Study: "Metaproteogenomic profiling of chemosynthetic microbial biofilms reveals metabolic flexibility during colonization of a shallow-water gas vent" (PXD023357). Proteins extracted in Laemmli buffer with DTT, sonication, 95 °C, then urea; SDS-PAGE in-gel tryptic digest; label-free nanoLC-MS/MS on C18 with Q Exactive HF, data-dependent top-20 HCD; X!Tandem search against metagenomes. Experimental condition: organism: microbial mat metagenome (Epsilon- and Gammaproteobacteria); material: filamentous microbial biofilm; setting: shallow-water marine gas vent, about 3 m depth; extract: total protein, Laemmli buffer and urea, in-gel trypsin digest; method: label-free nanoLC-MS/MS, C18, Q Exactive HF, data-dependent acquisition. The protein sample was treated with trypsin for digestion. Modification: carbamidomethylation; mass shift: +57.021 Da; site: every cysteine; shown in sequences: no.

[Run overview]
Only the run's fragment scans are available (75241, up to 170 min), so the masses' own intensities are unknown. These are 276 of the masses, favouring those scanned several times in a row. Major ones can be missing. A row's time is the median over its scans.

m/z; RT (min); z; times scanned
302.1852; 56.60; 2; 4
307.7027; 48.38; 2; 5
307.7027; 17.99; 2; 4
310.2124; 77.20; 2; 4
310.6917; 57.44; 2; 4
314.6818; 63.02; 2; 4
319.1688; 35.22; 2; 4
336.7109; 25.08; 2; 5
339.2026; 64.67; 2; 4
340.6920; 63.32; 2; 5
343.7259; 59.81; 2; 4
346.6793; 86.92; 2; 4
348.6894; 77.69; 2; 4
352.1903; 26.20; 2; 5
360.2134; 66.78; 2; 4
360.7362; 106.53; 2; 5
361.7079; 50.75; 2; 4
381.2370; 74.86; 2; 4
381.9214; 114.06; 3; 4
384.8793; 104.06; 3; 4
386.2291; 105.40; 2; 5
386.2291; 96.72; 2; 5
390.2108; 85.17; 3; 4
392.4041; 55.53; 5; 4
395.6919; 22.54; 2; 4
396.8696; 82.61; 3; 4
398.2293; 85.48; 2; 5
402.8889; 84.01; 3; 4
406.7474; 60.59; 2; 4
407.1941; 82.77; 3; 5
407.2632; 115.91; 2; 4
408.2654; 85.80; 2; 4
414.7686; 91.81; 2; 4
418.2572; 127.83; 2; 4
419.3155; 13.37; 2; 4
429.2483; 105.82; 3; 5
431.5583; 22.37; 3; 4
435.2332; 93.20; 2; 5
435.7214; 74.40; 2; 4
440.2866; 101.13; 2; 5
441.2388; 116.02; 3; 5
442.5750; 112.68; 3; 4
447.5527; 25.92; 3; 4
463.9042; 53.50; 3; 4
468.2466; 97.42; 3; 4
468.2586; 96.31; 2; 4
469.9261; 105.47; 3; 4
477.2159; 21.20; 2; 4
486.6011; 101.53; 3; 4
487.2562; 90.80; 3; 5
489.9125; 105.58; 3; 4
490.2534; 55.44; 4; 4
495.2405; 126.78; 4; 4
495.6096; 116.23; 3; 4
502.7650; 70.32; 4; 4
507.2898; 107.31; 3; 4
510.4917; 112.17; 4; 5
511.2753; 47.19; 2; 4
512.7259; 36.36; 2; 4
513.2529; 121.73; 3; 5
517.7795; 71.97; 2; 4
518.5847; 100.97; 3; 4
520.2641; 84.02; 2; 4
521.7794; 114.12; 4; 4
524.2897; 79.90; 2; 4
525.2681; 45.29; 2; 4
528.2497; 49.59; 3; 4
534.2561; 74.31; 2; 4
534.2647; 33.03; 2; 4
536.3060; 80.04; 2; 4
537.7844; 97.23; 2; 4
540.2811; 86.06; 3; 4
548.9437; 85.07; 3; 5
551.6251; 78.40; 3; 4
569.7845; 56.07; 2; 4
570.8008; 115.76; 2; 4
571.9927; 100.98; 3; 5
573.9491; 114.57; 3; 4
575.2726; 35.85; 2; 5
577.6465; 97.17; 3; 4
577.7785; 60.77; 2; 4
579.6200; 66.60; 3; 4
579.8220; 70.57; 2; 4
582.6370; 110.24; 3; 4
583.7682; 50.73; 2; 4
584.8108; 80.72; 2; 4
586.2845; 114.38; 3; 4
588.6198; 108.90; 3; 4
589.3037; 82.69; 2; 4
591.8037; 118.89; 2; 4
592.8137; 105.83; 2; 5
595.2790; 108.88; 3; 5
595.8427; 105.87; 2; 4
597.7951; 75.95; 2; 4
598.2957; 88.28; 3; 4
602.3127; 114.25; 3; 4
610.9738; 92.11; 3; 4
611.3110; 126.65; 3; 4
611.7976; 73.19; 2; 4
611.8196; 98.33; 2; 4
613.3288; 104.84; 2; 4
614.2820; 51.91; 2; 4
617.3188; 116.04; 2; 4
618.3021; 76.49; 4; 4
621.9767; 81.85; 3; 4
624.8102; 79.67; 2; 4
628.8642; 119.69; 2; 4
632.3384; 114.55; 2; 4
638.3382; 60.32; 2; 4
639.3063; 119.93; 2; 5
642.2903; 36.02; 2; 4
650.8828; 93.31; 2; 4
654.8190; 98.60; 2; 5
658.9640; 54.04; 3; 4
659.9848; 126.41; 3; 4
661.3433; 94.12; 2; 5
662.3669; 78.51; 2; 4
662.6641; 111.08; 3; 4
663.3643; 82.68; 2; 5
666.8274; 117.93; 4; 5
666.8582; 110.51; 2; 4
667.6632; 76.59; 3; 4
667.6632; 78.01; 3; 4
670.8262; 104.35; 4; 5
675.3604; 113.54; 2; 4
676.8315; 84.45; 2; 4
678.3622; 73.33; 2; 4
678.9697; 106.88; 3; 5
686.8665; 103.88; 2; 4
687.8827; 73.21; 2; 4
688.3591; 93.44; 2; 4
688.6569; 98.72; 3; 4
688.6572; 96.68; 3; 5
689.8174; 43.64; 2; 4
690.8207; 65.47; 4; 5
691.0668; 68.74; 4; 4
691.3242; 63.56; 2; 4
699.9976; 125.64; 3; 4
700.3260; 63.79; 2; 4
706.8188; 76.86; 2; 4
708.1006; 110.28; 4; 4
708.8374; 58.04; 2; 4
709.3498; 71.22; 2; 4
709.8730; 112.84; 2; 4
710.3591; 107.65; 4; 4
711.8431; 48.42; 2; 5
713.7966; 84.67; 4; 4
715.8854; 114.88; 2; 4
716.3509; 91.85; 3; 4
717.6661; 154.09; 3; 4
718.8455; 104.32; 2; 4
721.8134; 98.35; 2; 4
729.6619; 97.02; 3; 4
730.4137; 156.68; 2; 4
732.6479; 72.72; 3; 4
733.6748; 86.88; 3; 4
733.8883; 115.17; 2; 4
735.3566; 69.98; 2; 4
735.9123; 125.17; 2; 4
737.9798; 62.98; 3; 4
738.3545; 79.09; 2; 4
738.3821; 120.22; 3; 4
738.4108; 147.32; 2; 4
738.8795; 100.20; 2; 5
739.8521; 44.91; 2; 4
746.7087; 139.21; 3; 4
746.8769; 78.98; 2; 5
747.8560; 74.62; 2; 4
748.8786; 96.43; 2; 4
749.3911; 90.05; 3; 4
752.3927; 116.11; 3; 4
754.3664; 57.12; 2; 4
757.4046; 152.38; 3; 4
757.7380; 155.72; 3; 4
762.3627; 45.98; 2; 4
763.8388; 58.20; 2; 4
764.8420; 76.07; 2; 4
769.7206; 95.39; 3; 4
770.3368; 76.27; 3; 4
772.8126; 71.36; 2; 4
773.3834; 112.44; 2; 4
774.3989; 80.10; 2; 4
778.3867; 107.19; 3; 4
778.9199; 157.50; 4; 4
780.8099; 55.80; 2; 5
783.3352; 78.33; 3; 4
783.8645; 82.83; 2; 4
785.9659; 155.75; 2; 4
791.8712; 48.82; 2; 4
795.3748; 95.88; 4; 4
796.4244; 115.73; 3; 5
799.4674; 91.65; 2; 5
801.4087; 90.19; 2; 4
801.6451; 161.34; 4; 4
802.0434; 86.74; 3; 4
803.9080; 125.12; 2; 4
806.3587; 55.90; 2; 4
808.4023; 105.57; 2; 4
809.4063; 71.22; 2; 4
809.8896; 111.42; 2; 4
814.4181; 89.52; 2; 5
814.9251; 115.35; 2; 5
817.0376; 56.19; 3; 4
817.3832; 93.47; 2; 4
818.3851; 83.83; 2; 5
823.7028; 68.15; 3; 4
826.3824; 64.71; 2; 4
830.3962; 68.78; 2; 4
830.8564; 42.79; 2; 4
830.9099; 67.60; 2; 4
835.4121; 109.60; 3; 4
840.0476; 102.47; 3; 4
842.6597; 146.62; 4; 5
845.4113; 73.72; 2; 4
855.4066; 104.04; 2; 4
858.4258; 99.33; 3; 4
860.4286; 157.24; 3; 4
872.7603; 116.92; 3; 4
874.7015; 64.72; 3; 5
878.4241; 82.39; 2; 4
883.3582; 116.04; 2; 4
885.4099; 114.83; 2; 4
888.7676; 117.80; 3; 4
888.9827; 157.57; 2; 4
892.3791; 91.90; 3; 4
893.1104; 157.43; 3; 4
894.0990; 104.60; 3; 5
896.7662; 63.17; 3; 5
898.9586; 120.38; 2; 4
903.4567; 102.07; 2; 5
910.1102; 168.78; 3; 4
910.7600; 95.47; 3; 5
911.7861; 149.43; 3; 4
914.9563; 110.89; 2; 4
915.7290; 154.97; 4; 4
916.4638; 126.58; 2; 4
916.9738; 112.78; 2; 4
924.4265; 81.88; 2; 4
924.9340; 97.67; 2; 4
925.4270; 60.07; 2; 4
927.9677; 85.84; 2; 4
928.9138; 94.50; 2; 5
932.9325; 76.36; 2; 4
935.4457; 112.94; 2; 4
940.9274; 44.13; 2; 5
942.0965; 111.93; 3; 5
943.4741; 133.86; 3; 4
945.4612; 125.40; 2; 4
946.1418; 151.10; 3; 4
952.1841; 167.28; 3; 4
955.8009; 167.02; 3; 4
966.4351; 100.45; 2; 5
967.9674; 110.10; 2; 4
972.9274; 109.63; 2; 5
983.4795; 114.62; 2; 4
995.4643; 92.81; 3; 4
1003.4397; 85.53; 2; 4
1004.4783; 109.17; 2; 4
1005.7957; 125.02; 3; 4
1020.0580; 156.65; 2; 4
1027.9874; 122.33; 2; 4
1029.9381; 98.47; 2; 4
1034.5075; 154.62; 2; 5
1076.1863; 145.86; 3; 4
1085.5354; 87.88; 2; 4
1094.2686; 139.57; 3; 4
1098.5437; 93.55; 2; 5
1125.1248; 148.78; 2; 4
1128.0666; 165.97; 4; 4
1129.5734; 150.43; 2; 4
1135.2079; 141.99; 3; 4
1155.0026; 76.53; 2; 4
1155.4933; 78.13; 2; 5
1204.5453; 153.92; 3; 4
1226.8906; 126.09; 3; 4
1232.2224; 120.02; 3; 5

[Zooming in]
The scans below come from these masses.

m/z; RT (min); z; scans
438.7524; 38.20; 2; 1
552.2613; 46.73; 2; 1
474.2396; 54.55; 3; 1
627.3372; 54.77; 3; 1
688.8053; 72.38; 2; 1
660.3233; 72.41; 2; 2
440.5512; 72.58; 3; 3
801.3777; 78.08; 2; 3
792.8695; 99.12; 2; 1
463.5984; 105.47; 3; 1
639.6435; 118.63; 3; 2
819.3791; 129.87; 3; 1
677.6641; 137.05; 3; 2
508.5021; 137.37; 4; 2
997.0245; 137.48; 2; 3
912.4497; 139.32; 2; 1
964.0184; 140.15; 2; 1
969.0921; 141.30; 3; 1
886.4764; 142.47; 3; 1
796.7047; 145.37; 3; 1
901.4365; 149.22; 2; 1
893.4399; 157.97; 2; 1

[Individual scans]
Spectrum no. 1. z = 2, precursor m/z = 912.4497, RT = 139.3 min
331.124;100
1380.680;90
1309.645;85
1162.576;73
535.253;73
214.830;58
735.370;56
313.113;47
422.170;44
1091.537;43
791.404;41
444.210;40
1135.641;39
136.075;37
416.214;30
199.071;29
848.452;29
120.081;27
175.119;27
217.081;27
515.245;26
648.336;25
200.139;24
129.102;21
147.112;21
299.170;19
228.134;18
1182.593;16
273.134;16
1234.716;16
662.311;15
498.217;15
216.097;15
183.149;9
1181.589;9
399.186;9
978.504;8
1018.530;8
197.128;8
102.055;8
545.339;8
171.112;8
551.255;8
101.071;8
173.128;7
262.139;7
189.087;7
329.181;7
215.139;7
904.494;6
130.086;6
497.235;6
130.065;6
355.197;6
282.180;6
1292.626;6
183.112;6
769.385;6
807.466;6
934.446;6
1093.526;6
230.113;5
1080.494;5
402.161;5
Peptide: DTNIAFANELSILCDK
P(correct): 0.99
Marked peaks: y1 +K = 147.112, y2 +D = 262.139, y3 +C = 422.170, y4 +L = 535.253, y5 +I = 648.336, y6 +S = 735.370, y7 +L = 848.452, y9 +NE = 1091.537, y10 +A = 1162.576, y11 +F = 1309.645, y12 +A = 1380.680, b2 +DT = 217.081, b3 +N = 331.124, b4 +I = 444.210, b5 +A = 515.245, b6 +F = 662.311, y1-H2O = 129.102, y1-NH3 = 130.086, y11-NH3 = 1292.626, b2-H2O = 199.071, b3-H2O = 313.113, b5-H2O = 497.235, b5-NH3 = 498.217, a2 = 189.087, a4 = 416.214, internal-NI-CO = 200.139, internal-TN = 216.097, internal-NI = 228.134, internal-NIA = 299.170, internal-TNI = 329.181, E immonium = 102.055, F immonium = 120.081

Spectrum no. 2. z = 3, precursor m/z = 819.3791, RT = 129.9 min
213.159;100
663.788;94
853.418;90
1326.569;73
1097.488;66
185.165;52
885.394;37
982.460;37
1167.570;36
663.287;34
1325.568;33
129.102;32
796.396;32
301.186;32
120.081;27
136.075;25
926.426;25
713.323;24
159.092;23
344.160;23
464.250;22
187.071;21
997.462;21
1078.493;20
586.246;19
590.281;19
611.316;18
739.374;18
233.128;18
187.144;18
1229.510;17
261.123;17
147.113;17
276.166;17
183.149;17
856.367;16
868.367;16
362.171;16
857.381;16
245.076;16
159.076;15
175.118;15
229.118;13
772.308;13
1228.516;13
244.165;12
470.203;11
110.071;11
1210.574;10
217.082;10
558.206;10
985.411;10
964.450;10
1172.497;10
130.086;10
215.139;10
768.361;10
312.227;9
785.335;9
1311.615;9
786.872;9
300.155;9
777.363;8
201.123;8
Peptide: DALDENNLPYTIDEGGGAFYGPK
P(correct): 0.99
Marked peaks: y1 +K = 147.113, y2 +P = 244.165, y3 +G = 301.186, y4 +Y = 464.250, y5 +F = 611.316, y7 +GA = 739.374, y8 +G = 796.396, y9 +G = 853.418, y11 +DE = 1097.488, y12 +I = 1210.574, y13 +T = 1311.615, b2 +DA = 187.071, b3 +L = 300.155, b7 = 772.308, b8 +L = 885.394, y1-H2O = 129.102, y1-NH3 = 130.086, y15-H2O^2 = 777.363, b8-NH3 = 868.367, a2 = 159.076, internal-PYT-H2O = 344.160, internal-PYT = 362.171, internal-PYTID = 590.281, F immonium = 120.081, Y immonium = 136.075

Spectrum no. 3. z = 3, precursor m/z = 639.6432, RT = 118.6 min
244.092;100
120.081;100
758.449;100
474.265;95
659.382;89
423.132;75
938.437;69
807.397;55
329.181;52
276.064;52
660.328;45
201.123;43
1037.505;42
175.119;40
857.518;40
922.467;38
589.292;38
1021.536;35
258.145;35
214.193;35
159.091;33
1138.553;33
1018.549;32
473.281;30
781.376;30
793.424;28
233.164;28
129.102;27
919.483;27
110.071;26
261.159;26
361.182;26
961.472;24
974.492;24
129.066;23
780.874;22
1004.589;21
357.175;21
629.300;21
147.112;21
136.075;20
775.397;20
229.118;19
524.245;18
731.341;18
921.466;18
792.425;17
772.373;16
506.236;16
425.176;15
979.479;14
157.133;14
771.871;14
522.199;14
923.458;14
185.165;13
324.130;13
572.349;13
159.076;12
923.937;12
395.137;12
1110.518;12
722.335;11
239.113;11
Peptide: AGDIVGEHTVMFADIGER
P(correct): 0.99
Marked peaks: y1 +R = 175.119, y3 +GE = 361.182, y4 +I = 474.265, y5 +D = 589.292, y6 +A = 660.328, y7 +F = 807.397, y8 +M = 938.437, y9 +V = 1037.505, y10 +T = 1138.553, y13^2 +GEH = 731.341, y14^2 +V = 780.874, b2 +AG = 129.066, b3 +D = 244.092, b4 +I = 357.175, b10 = 979.479, b11 +M = 1110.518, b12^2 +F = 629.300, b14^2 +AD = 722.335, y14-H2O^2 = 771.871, b10-H2O = 961.472, a4 = 329.181, internal-TV = 201.123, internal-DI = 229.118, internal-HT = 239.113, internal-GEH = 324.130, internal-GEHT = 425.176, H immonium = 110.071, F immonium = 120.081, y14-H2O^2 13C = 772.373, y14^2 13C = 781.376

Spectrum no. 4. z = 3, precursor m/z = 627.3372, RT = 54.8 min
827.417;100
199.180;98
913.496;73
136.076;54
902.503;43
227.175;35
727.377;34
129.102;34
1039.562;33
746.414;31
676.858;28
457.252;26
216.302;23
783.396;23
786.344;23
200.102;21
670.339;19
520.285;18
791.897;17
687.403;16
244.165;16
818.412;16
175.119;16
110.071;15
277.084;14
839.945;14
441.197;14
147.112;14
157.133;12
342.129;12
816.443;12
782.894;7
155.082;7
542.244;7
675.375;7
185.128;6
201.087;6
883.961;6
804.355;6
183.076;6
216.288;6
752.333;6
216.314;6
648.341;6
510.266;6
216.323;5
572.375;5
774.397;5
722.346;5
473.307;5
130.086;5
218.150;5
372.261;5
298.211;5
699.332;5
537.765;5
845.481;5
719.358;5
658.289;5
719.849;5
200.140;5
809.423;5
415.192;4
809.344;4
Peptide: IIAETGAGQHGVASATVAAR
P(correct): 0.99
Marked peaks: y1 +R = 175.119, y7 = 675.375, y8 +A = 746.414, y9 +V = 845.481, y10 +G = 902.503, y11 +H = 1039.562, y11^2 = 520.285, y14^2 +AGQ = 648.341, y15^2 +G = 676.858, y16^2 +T = 727.377, y17^2 +E = 791.897, y18^2 +A = 827.417, y19^2 +I = 883.961, b2 +II = 227.175, b3 +A = 298.211, y17-H2O^2 = 782.894, y18-H2O^2 = 818.412, a2 = 199.180, internal-IA-CO = 157.133, internal-AE-H2O = 183.076, internal-IA = 185.128, internal-AE = 201.087, H immonium = 110.071

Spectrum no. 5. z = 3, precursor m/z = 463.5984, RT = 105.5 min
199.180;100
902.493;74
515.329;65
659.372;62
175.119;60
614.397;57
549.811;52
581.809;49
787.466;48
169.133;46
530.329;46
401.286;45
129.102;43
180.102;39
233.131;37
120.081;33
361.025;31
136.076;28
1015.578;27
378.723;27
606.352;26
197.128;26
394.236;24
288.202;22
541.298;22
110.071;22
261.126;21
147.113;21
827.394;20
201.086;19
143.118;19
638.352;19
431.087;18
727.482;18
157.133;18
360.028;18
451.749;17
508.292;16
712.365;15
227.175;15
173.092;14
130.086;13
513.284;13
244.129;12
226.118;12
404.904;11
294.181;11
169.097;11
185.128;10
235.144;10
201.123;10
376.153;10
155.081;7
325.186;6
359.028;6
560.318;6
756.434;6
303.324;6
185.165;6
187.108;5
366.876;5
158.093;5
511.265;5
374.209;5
Peptide: LLM[Oxidation]IDKEELLR
P(correct): 0.99
Marked peaks: y1 +R = 175.119, y2 +L = 288.202, y3 +L = 401.286, y4 +E = 530.329, y5 +E = 659.372, y6 +K = 787.466, y6^2 = 394.236, y7 +D = 902.493, y7^2 = 451.749, y8 +I = 1015.578, y8^2 = 508.292, y9^2 +M[Oxidation] = 581.809, y10^2 +L = 638.352, b2 +LL = 227.175, b3 +M[Oxidation] = 374.209, y1-NH3 = 158.093, y9-CH4SO^2 = 549.811, y10-CH4SO^2 = 606.352, a2 = 199.180, internal-LM[Oxidation]-CO = 233.131, internal-DK = 244.129, internal-LM[Oxidation] = 261.126, internal-M[Oxidation]ID = 376.153

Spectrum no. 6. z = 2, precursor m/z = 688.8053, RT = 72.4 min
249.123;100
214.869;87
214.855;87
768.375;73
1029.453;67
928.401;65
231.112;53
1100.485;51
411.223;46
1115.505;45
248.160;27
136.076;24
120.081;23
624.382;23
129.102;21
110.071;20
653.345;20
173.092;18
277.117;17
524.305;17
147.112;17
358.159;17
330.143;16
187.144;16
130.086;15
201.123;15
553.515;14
Peptide: EFATCDELYTK
P(correct): 0.99
Marked peaks: y1 +K = 147.112, y2 +T = 248.160, y3 +Y = 411.223, y4 +L = 524.305, y5 +E = 653.345, y6 +D = 768.375, y7 +C = 928.401, y8 +T = 1029.453, y9 +A = 1100.485, b2 +EF = 277.117, y1-H2O = 129.102, y1-NH3 = 130.086, b3-H2O = 330.143, a2 = 249.123, internal-AT = 173.092, internal-DEL = 358.159, F immonium = 120.081, Y immonium = 136.076

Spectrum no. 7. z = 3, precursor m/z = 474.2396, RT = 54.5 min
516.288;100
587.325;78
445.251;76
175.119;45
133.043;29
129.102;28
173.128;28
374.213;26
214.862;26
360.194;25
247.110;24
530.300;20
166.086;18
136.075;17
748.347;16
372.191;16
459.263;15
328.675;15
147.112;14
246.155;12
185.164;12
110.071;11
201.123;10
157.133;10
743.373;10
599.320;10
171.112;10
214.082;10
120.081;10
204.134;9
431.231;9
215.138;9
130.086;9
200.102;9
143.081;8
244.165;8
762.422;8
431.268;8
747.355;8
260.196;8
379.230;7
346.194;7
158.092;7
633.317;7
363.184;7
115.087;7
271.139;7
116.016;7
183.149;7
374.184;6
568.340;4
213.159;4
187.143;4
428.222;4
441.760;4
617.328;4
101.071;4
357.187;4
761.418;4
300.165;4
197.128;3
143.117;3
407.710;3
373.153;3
Peptide: VM[Oxidation]IVASGCAAAQAR
P(correct): 0.50
Alternative assignments: VM[Oxidation]LVASGCAAAQAR (prob. 0.50)
The sequence fits with Ile and with Leu.
Marked peaks (best match): y1 +R = 175.119, y2 +A = 246.155, y3 +Q = 374.213, y4 +A = 445.251, y5 +A = 516.288, y6 +A = 587.325, y7 +C = 747.355, y7^2 = 374.184, b2 +VM[Oxidation] = 247.110, b3 +I = 360.194, b4 +V = 459.263, b5 +A = 530.300, b6 +S = 617.328, y1-NH3 = 158.092, y3-NH3 = 357.187, y4-NH3 = 428.222, b6-H2O = 599.320, a4 = 431.268, internal-AA-CO = 115.087, internal-AA = 143.081, internal-VA-CO = 143.117, internal-VA = 171.112, internal-IV-CO = 185.164, internal-AQ = 200.102, internal-IV = 213.159, internal-AAQ = 271.139, internal-M[Oxidation]IVA = 431.231, Q immonium = 101.071, C(cam) immonium = 133.043

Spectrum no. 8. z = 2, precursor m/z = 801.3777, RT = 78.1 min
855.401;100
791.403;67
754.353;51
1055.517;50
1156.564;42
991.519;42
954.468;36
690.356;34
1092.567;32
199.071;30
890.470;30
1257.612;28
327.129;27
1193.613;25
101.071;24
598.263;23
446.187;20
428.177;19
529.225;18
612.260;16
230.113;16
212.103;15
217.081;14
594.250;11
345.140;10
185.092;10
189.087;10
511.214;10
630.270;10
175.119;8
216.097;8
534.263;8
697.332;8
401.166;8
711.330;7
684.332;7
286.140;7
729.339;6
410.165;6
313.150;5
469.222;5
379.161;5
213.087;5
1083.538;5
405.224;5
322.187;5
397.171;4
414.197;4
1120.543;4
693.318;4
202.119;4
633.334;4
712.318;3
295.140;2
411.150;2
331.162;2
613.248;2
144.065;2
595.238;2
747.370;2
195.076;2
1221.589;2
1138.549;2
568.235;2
Peptide: DNQSTTVTGVEM[Oxidation]FR with an M+1 precursor
P(correct): 0.80
Alternative assignments: DN[Deamidated]QSTTVTGVEM[Oxidation]FR (prob. 0.10)
Either deamidation, or the instrument picked a heavier isotope.
Marked peaks (best match): y1 +R = 175.119, y2 +F = 322.187, y3 +M[Oxidation] = 469.222, y4 +E = 598.263, y5 +V = 697.332, y6 +G = 754.353, y7 +T = 855.401, y8 +V = 954.468, y9 +T = 1055.517, y10 +T = 1156.564, y3-CH4SO = 405.224, y4-CH4SO = 534.263, y5-CH4SO = 633.334, y6-CH4SO = 690.356, y7-CH4SO = 791.403, y8-CH4SO = 890.470, y9-CH4SO = 991.519, y10-CH4SO = 1092.567, y10-H2O = 1138.549, internal-GVE = 286.140, Q immonium = 101.071

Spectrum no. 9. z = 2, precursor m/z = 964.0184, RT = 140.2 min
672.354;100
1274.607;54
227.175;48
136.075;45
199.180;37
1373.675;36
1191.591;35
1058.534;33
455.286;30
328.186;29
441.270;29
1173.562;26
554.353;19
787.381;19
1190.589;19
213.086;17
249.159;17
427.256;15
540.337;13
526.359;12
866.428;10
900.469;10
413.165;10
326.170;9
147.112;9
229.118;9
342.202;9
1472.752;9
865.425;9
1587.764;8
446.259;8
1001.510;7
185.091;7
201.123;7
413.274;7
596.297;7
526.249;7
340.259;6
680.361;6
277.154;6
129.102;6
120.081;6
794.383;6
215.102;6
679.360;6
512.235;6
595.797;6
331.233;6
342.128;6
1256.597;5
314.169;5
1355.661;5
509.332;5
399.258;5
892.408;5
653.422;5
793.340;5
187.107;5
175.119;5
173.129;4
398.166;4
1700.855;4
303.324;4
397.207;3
Peptide: LILN[Deamidated]VVTDGTLDPEDAIK
P(correct): 0.99
Marked peaks: y1 +K = 147.112, y3 +AI = 331.233, y4 +D = 446.259, y6 +PE = 672.354, y7 +D = 787.381, y8 +L = 900.469, y9 +T = 1001.510, y10 +G = 1058.534, y11 +D = 1173.562, y12 +T = 1274.607, y13 +V = 1373.675, y14 +V = 1472.752, y15 +N[Deamidated] = 1587.764, y15^2 = 794.383, y16 +L = 1700.855, b2 +LI = 227.175, b3 +L = 340.259, b4 +N[Deamidated] = 455.286, b5 +V = 554.353, b6 +V = 653.422, y1-H2O = 129.102, y12-H2O = 1256.597, y13-H2O = 1355.661, a2 = 199.180, a5 = 526.359, internal-VT-CO = 173.129, internal-DP-CO = 185.091, internal-N[Deamidated]V-CO = 187.107, internal-VT = 201.123, internal-DP = 213.086, internal-N[Deamidated]V = 215.102, internal-LN[Deamidated] = 229.118, internal-N[Deamidated]VV = 314.169, internal-LDP = 326.170, internal-LN[Deamidated]V = 328.186, internal-DPE = 342.128, internal-ILN[Deamidated] = 342.202, internal-PEDA = 413.165, internal-LN[Deamidated]VV = 427.256, internal-ILN[Deamidated]V = 441.270, internal-PEDAI = 526.249

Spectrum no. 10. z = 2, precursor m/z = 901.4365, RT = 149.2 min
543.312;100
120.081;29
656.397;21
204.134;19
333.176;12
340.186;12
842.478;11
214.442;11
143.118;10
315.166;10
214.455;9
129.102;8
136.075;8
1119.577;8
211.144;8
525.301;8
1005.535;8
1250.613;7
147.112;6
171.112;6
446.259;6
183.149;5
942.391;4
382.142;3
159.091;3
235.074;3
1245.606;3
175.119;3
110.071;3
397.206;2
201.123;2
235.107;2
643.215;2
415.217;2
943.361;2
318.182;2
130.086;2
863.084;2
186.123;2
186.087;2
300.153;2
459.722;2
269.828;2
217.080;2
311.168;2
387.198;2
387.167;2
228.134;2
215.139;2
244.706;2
Peptide: GIFSM[Oxidation]MNYWLPLEGK
P(correct): 0.95
Marked peaks: y1 +K = 147.112, y2 +G = 204.134, y3 +E = 333.176, y4 +L = 446.259, y5 +P = 543.312, y6 +L = 656.397, y7 +W = 842.478, y8 +Y = 1005.535, y9 +N = 1119.577, y10 +M = 1250.613, b2 +GI = 171.112, b3 +F = 318.182, y1-H2O = 129.102, y1-NH3 = 130.086, y2-H2O = 186.123, y3-H2O = 315.166, y5-H2O = 525.301, b4-H2O = 387.198, b8-H2O = 942.391, b8-NH3 = 943.361, a2 = 143.118, internal-LP-CO = 183.149, internal-LP = 211.144, internal-SM[Oxidation] = 235.074, internal-FS = 235.107, internal-LEG = 300.153, internal-PLE = 340.186, internal-FSM[Oxidation] = 382.142, internal-PLEG = 397.206, F immonium = 120.081, Y immonium = 136.075, W immonium = 159.091

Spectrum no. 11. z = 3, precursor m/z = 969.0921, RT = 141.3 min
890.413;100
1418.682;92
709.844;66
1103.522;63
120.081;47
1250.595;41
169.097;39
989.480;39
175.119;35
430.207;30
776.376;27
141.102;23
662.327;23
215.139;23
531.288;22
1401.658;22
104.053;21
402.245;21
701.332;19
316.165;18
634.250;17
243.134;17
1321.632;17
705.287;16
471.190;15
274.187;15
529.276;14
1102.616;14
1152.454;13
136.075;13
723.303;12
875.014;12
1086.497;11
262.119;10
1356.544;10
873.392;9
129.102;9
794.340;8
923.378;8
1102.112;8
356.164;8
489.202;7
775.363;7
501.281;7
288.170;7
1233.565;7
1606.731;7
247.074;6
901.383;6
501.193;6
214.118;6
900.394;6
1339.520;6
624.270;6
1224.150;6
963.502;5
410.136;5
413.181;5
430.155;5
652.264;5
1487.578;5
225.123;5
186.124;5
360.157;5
Peptide: no confident match

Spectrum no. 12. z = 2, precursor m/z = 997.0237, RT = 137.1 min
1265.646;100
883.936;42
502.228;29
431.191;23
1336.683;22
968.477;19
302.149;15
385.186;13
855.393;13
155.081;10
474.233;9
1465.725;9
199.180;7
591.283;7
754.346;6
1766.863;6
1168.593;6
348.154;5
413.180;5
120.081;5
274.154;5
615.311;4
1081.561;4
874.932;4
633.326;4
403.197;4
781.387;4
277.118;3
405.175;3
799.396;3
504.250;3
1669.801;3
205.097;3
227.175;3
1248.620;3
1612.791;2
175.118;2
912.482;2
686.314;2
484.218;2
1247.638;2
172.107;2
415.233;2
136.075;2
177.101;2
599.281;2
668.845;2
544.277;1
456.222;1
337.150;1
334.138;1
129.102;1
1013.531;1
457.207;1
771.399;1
Peptide: LIPGFEAPSILTYSSQNR
P(correct): 0.99
Marked peaks: y1 +R = 175.118, y4 +SQN = 504.250, y5 +S = 591.283, y6 +Y = 754.346, y7 +T = 855.393, y8 +L = 968.477, y9 +I = 1081.561, y10 +S = 1168.593, y11 +P = 1265.646, y11^2 = 633.326, y12 +A = 1336.683, y12^2 = 668.845, y13 +E = 1465.725, y14 +F = 1612.791, y15 +G = 1669.801, y16 +P = 1766.863, y16^2 = 883.936, b2 +LI = 227.175, b9 = 912.482, y11-H2O = 1247.638, y11-NH3 = 1248.620, y16-H2O^2 = 874.932, a2 = 199.180, internal-PG = 155.081, internal-GF-CO = 177.101, internal-GF = 205.097, internal-FE = 277.118, internal-PGF = 302.149, internal-GFE = 334.138, internal-FEA = 348.154, internal-GFEA = 405.175, internal-IPGF = 415.233, internal-PGFE = 431.191, internal-PGFEA = 502.228, internal-PGFEAP = 599.281, F immonium = 120.081, Y immonium = 136.075

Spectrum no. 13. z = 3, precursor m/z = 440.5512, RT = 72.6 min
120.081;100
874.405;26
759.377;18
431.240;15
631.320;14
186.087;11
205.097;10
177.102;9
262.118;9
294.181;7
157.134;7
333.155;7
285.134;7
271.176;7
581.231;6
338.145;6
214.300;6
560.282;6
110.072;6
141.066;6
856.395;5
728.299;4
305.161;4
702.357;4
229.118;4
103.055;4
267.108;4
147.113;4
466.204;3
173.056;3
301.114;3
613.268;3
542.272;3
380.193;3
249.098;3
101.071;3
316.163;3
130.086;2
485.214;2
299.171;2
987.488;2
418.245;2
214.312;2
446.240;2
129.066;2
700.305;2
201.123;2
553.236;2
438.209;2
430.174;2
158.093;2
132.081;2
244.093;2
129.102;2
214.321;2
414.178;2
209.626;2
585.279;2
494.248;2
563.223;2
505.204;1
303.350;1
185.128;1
Peptide: FGGAIDGAAEHFK
P(correct): 0.99
Marked peaks: y1 +K = 147.113, y2 +F = 294.181, y3 +H = 431.240, y4 +E = 560.282, y5 +A = 631.320, y5^2 = 316.163, y6 +A = 702.357, y7 +G = 759.377, y7^2 = 380.193, y8 +D = 874.405, y9 +I = 987.488, y9^2 = 494.248, b2 +FG = 205.097, b3 +G = 262.118, b4 +A = 333.155, b5 +I = 446.240, y1-H2O = 129.102, y1-NH3 = 130.086, y4-H2O = 542.272, y8-H2O = 856.395, a2 = 177.102, a4 = 305.161, a5 = 418.245, internal-GA-CO = 101.071, internal-GA = 129.066, internal-AI-CO = 157.134, internal-DG = 173.056, internal-AI = 185.128, internal-GGA = 186.087, internal-ID-CO = 201.123, internal-ID = 229.118, internal-DGA = 244.093, internal-EH-H2O = 249.098, internal-EH = 267.108, internal-HF = 285.134, internal-GGAI = 299.171, internal-AEH = 338.145, internal-EHF = 414.178, internal-AEHF = 485.214, H immonium = 110.072, F immonium = 120.081

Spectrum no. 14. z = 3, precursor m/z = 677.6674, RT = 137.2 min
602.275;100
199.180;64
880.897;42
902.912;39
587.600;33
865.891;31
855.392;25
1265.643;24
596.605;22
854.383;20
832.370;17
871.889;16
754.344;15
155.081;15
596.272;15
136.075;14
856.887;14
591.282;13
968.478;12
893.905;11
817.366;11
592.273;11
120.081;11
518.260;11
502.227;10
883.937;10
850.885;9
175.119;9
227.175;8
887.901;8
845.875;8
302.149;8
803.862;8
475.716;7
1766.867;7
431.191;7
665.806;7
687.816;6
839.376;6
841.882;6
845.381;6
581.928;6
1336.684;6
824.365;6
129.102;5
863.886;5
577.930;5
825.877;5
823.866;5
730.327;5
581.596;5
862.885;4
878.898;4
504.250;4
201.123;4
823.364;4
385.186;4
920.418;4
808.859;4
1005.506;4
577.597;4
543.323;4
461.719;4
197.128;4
Relative to scan 12, the neutral mass is about 37.95 Da heavier. Recurring here: scan 12's y1, y4, y5, y6, y7, y8, y11 and y12. Moved by the same mass, divided by the ion's charge: that scan's y16^2 to 902.912.
Peptide: LIPGFEAPSILTYSSQNR, carrying a calcium ion in place of two protons (+37.947 Da) at an undetermined site
P(correct): 0.90
Marked peaks: y1 +R = 175.119, y4 +SQN = 504.250, y5 +S = 591.282, y6 +Y = 754.344, y7 +T = 855.392, y8 +L = 968.478, y11 +PSI = 1265.643, y12 +A = 1336.684, y14^2 +FE[Cation:Ca] = 825.877, y15^2 +G = 854.383, y16^2 +P = 902.912, y16^3 = 602.275, b2 +LI = 227.175, y14-NH3^2 = 817.366, y15-NH3^2 = 845.875, y16-H2O^2 = 893.905, b8-H2O = 845.381, a2 = 199.180, internal-PGF = 302.149, F immonium = 120.081, Y immonium = 136.075

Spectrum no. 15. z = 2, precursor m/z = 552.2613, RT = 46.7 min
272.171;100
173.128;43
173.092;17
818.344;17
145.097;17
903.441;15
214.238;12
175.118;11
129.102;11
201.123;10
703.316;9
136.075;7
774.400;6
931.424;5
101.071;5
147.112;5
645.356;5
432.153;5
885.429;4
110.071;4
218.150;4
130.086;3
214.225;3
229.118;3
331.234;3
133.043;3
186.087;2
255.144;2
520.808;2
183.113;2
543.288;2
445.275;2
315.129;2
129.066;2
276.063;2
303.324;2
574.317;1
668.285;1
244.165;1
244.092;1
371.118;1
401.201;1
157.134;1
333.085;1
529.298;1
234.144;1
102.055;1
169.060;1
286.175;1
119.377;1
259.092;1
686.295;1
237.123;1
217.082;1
Peptide: TAIDCGVDPR
P(correct): 0.99
Marked peaks: y1 +R = 175.118, y2 +P = 272.171, y5 +GVD = 543.288, y6 +C = 703.316, y7 +D = 818.344, y8 +I = 931.424, b2 +TA = 173.092, b3 +I = 286.175, b4 +D = 401.201, y2-NH3 = 255.144, y6-NH3 = 686.295, a2 = 145.097, internal-ID-CO = 201.123, internal-ID = 229.118, internal-DC = 276.063, internal-DCG = 333.085, internal-DCGV = 432.153, C(cam) immonium = 133.043

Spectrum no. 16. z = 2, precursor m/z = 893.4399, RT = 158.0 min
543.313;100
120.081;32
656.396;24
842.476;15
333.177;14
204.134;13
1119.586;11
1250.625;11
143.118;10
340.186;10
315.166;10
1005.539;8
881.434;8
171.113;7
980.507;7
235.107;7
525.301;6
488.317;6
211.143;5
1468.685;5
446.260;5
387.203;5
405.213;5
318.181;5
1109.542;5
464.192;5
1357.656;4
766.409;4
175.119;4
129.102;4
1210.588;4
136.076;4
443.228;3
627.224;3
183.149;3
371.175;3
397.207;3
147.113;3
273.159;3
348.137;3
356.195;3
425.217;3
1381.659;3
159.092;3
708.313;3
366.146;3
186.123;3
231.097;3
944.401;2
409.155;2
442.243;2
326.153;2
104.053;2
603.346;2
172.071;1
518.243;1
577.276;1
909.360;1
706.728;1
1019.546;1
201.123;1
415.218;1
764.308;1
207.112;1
Against scan 10, this peptide measures about 15.99 Da lighter. Recurring here: scan 10's y3, y4, y5, y6, y7, y8, y9 and y10.
Peptide: GIFSMMNYWLPLEGK
P(correct): 0.99
Marked peaks: y1 +K = 147.113, y2 +G = 204.134, y3 +E = 333.177, y4 +L = 446.260, y5 +P = 543.313, y6 +L = 656.396, y7 +W = 842.476, y8 +Y = 1005.539, y9 +N = 1119.586, y10 +M = 1250.625, y11 +M = 1381.659, y12 +S = 1468.685, b2 +GI = 171.113, b3 +F = 318.181, b4 +S = 405.213, b8 = 944.401, y1-H2O = 129.102, y2-H2O = 186.123, y3-H2O = 315.166, y5-H2O = 525.301, b4-H2O = 387.203, b5-H2O = 518.243, b7-NH3 = 764.308, a2 = 143.118, internal-LP-CO = 183.149, internal-FS-CO = 207.112, internal-LP = 211.143, internal-FS = 235.107, internal-PLE = 340.186, internal-FSM-H2O = 348.137, internal-FSM = 366.146, internal-PLEG = 397.207, internal-MNY = 409.155, internal-NYW = 464.192, internal-NYWL = 577.276, M immonium = 104.053, F immonium = 120.081, Y immonium = 136.076, W immonium = 159.092

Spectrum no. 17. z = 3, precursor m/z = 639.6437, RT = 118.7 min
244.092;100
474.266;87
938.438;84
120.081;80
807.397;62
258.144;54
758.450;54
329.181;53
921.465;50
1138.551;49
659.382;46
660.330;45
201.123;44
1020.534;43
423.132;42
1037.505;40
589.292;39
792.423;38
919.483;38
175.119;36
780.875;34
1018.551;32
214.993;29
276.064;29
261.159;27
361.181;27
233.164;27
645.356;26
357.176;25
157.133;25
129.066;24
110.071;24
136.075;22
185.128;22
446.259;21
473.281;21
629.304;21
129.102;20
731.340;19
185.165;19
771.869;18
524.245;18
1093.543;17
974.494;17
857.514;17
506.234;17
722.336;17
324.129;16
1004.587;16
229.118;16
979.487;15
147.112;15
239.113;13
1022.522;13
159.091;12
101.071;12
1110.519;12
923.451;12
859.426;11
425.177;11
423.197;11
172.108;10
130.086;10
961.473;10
The same precursor as scan 3 and at about the same time. The peaks in common include that scan's y5, y6, y7, y8, y9, y10, y13^2 and y14^2.
Peptide: AGDIVGEHTVMFADIGER
P(correct): 0.99
Marked peaks: y1 +R = 175.119, y3 +GE = 361.181, y4 +I = 474.266, y5 +D = 589.292, y6 +A = 660.330, y7 +F = 807.397, y8 +M = 938.438, y9 +V = 1037.505, y10 +T = 1138.551, y13^2 +GEH = 731.340, y14^2 +V = 780.875, b2 +AG = 129.066, b3 +D = 244.092, b4 +I = 357.176, b10 = 979.487, b11 +M = 1110.519, b12^2 +F = 629.304, b14^2 +AD = 722.336, y14-H2O^2 = 771.869, b10-H2O = 961.473, a2 = 101.071, a4 = 329.181, internal-TV = 201.123, internal-DI = 229.118, internal-HT = 239.113, internal-GEH = 324.129, internal-VGEH = 423.197, internal-GEHT = 425.177, H immonium = 110.071, F immonium = 120.081

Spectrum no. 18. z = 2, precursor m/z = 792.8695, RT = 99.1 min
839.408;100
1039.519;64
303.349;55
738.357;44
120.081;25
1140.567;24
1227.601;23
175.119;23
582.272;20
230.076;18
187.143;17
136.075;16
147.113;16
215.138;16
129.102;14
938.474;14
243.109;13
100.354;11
Peptide: DNQSTTVTGVEMFR
P(correct): 0.99
Marked peaks: y1 +R = 175.119, y4 +EMF = 582.272, y6 +GV = 738.357, y7 +T = 839.408, y8 +V = 938.474, y9 +T = 1039.519, y10 +T = 1140.567, y11 +S = 1227.601, b2 +DN = 230.076, internal-NQ = 243.109, F immonium = 120.081

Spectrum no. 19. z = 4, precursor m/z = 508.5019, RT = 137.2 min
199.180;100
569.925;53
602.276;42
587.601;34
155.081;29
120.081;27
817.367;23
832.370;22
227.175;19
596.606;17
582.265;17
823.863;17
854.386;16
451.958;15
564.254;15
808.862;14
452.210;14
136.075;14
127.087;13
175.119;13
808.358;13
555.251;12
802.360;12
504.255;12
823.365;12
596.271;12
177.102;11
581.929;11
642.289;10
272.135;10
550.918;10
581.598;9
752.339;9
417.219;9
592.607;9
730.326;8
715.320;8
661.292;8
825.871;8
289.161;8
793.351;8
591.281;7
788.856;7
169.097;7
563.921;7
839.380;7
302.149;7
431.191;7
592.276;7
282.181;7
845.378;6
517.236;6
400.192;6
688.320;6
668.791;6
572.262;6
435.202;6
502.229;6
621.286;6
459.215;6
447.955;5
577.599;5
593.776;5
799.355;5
Same neutral mass as scan 14, at another charge and at about the same time. Recurring here: scan 14's b2, y1, y4, y5, y14^2 and y15^2.
Peptide: LIPGFEAPSILTYSSQNR + a calcium ion in place of two protons (+37.947 Da) (site open)
P(correct): 0.90
Marked peaks: y1 +R = 175.119, y2 +N = 289.161, y3 +Q = 417.219, y4 +S = 504.255, y5 +S = 591.281, y13^2 = 752.339, y14^2 +F = 825.871, y15^2 +G = 854.386, y16^4 +P = 451.958, b2 +LI = 227.175, y2-NH3 = 272.135, y3-NH3 = 400.192, y14-NH3^2 = 817.367, b8-H2O = 845.378, a2 = 199.180, internal-PGF = 302.149, F immonium = 120.081, Y immonium = 136.075, y16^4 13C = 452.210

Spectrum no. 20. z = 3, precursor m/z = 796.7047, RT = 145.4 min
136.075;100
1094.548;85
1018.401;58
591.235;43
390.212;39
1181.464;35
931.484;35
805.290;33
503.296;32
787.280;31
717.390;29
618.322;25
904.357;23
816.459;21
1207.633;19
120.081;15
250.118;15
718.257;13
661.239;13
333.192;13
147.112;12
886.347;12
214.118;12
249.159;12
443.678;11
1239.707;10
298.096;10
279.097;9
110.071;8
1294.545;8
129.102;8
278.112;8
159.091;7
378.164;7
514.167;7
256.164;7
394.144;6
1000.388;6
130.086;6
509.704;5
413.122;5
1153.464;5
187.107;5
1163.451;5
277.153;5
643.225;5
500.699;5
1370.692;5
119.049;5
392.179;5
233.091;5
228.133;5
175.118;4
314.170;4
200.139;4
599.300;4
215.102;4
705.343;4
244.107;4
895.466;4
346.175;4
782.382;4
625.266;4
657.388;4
Peptide: HCDTFGSVNYIYDVVDIGWK
P(correct): 0.99
Marked peaks: y1 +K = 147.112, y2 +W = 333.192, y3 +G = 390.212, y4 +I = 503.296, y5 +D = 618.322, y6 +V = 717.390, y7 +V = 816.459, y8 +D = 931.484, y9 +Y = 1094.548, y10 +I = 1207.633, y11 +Y = 1370.692, b2 +HC = 298.096, b3 +D = 413.122, b4 +T = 514.167, b5 +F = 661.239, b6 +G = 718.257, b7 +S = 805.290, b8 +V = 904.357, b9 +N = 1018.401, b9^2 = 509.704, b10 +Y = 1181.464, b10^2 = 591.235, b11 +I = 1294.545, y1-H2O = 129.102, y1-NH3 = 130.086, b5-H2O = 643.225, b7-H2O = 787.280, b7-H2O^2 = 394.144, b8-H2O = 886.347, b8-H2O^2 = 443.678, b9-H2O = 1000.388, b9-H2O^2 = 500.699, b10-H2O = 1163.451, a10 = 1153.464, internal-SV = 187.107, internal-VN = 214.118, internal-DV = 215.102, internal-GW = 244.107, internal-YI-CO = 249.159, internal-NY-CO = 250.118, internal-YI = 277.153, internal-NY = 278.112, internal-YD = 279.097, internal-DVV = 314.170, internal-YDV = 378.164, internal-IYD = 392.179, H immonium = 110.071, F immonium = 120.081, Y immonium = 136.075, W immonium = 159.091

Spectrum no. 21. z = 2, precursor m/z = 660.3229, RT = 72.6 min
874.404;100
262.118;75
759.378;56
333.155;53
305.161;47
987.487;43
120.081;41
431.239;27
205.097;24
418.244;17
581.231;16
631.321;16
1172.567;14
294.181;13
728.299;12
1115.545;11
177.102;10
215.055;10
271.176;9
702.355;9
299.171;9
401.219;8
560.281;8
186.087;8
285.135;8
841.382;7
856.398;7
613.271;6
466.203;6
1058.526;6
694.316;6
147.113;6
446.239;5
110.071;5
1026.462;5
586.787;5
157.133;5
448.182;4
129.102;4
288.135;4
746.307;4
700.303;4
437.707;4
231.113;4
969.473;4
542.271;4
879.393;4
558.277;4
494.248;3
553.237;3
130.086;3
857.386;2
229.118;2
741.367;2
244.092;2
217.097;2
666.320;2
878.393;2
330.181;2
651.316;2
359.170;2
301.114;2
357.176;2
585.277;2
Same neutral mass as scan 13, at another charge and at about the same time. Shared peaks include scan 13's y3, y4, y5, y6, y7, y8, y9 and y9^2.
Peptide: FGGAIDGAAEHFK
P(correct): 0.99
Marked peaks: y1 +K = 147.113, y2 +F = 294.181, y3 +H = 431.239, y4 +E = 560.281, y5 +A = 631.321, y6 +A = 702.355, y7 +G = 759.378, y8 +D = 874.404, y8^2 = 437.707, y9 +I = 987.487, y9^2 = 494.248, y10 +A = 1058.526, y11 +G = 1115.545, y11^2 = 558.277, y12 +G = 1172.567, y12^2 = 586.787, b2 +FG = 205.097, b3 +G = 262.118, b4 +A = 333.155, b5 +I = 446.239, b11 = 1026.462, y1-H2O = 129.102, y1-NH3 = 130.086, y4-H2O = 542.271, y7-H2O = 741.367, y8-H2O = 856.398, y9-H2O = 969.473, a2 = 177.102, a4 = 305.161, a5 = 418.244, parent-H2O^2 = 651.316, internal-GGA = 186.087, internal-ID = 229.118, internal-DGA = 244.092, internal-HF = 285.135, internal-GGAI = 299.171, internal-GAID = 357.176, H immonium = 110.071, F immonium = 120.081

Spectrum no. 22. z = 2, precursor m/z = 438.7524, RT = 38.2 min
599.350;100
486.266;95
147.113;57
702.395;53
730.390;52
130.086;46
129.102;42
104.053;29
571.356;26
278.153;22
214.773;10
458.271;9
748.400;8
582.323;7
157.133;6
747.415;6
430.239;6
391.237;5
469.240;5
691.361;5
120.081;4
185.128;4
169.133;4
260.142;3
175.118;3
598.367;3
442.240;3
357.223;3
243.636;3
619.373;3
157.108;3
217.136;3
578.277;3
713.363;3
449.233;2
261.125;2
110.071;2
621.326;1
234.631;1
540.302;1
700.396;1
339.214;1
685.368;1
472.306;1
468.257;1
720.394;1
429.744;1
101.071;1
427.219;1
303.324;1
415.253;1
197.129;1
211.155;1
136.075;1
Peptide: RVTELMK
P(correct): 0.90
Marked peaks: y1 +K = 147.113, y2 +M = 278.153, y3 +L = 391.237, y5 +TE = 621.326, y6 +V = 720.394, b3 +RVT = 357.223, b4 +E = 486.266, b4^2 = 243.636, b5 +L = 599.350, b6 +M = 730.390, y1-H2O = 129.102, y1-NH3 = 130.086, y2-H2O = 260.142, y2-NH3 = 261.125, b3-H2O = 339.214, b4-H2O = 468.257, b4-NH3 = 469.240, b4-H2O^2 = 234.631, b5-NH3 = 582.323, b6-NH3 = 713.363, a4 = 458.271, a5 = 571.356, a6 = 702.395, parent-H2O^2 = 429.744, parent-NH3^2 = 430.239, M immonium = 104.053

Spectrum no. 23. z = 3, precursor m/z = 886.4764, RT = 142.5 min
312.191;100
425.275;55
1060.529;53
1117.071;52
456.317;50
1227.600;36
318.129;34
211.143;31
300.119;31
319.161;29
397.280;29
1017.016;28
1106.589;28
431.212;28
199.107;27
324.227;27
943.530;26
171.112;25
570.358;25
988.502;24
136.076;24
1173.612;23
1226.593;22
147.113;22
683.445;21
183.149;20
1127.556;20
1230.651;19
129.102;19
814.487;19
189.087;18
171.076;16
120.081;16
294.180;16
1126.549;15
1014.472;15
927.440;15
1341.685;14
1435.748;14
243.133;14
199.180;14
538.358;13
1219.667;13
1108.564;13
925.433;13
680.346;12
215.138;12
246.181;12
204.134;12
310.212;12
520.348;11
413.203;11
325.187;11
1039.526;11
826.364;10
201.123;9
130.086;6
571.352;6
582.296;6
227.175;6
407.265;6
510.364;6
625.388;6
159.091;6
Peptide: TPLIISGPAEDKSDLYQKMNPLVK
P(correct): 0.90
Marked peaks: y1 +K = 147.113, y2 +V = 246.181, y4 +PL = 456.317, y5 +N = 570.358, y12 = 1435.748, y17^2 = 988.502, y18^2 +G = 1017.016, y19^2 +S = 1060.529, y20^2 +I = 1117.071, y21^2 +I = 1173.612, b2 +TP = 199.107, b3 +L = 312.191, b4 +I = 425.275, b5 +I = 538.358, b6 +S = 625.388, y1-H2O = 129.102, y1-NH3 = 130.086, y20-NH3^2 = 1108.564, b3-H2O = 294.180, b4-H2O = 407.265, b5-H2O = 520.348, a2 = 171.112, a4 = 397.280, a5 = 510.364, internal-PL-CO = 183.149, internal-LI-CO = 199.180, internal-IS = 201.123, internal-PL = 211.143, internal-LI = 227.175, internal-PLV = 310.212, internal-PLI = 324.227, internal-NPL = 325.187, Y immonium = 136.076

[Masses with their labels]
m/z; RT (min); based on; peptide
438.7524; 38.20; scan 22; RVTELMK
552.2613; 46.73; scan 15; TAIDCGVDPR
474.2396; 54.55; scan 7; VM[Oxidation]IVASGCAAAQAR (I or L uncertain)
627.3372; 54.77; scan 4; IIAETGAGQHGVASATVAAR
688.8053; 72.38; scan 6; EFATCDELYTK
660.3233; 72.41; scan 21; FGGAIDGAAEHFK
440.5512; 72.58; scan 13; FGGAIDGAAEHFK
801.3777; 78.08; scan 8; DNQSTTVTGVEM[Oxidation]FR with an M+1 precursor (uncertain)
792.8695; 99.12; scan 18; DNQSTTVTGVEMFR
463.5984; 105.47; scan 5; LLM[Oxidation]IDKEELLR
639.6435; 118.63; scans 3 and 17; AGDIVGEHTVMFADIGER
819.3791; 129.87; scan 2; DALDENNLPYTIDEGGGAFYGPK
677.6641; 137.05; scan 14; LIPGFEAPSILTYSSQNR and a calcium ion in place of two protons (+37.947 Da), position not fixed by the fragments
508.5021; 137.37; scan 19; LIPGFEAPSILTYSSQNR with a calcium ion in place of two protons (+37.947 Da) (unlocalised)
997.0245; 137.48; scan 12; LIPGFEAPSILTYSSQNR
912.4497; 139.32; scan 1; DTNIAFANELSILCDK
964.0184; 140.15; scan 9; LILN[Deamidated]VVTDGTLDPEDAIK
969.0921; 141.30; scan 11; not assigned
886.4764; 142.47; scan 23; TPLIISGPAEDKSDLYQKMNPLVK
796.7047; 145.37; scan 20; HCDTFGSVNYIYDVVDIGWK
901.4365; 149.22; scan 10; GIFSM[Oxidation]MNYWLPLEGK
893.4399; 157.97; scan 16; GIFSMMNYWLPLEGK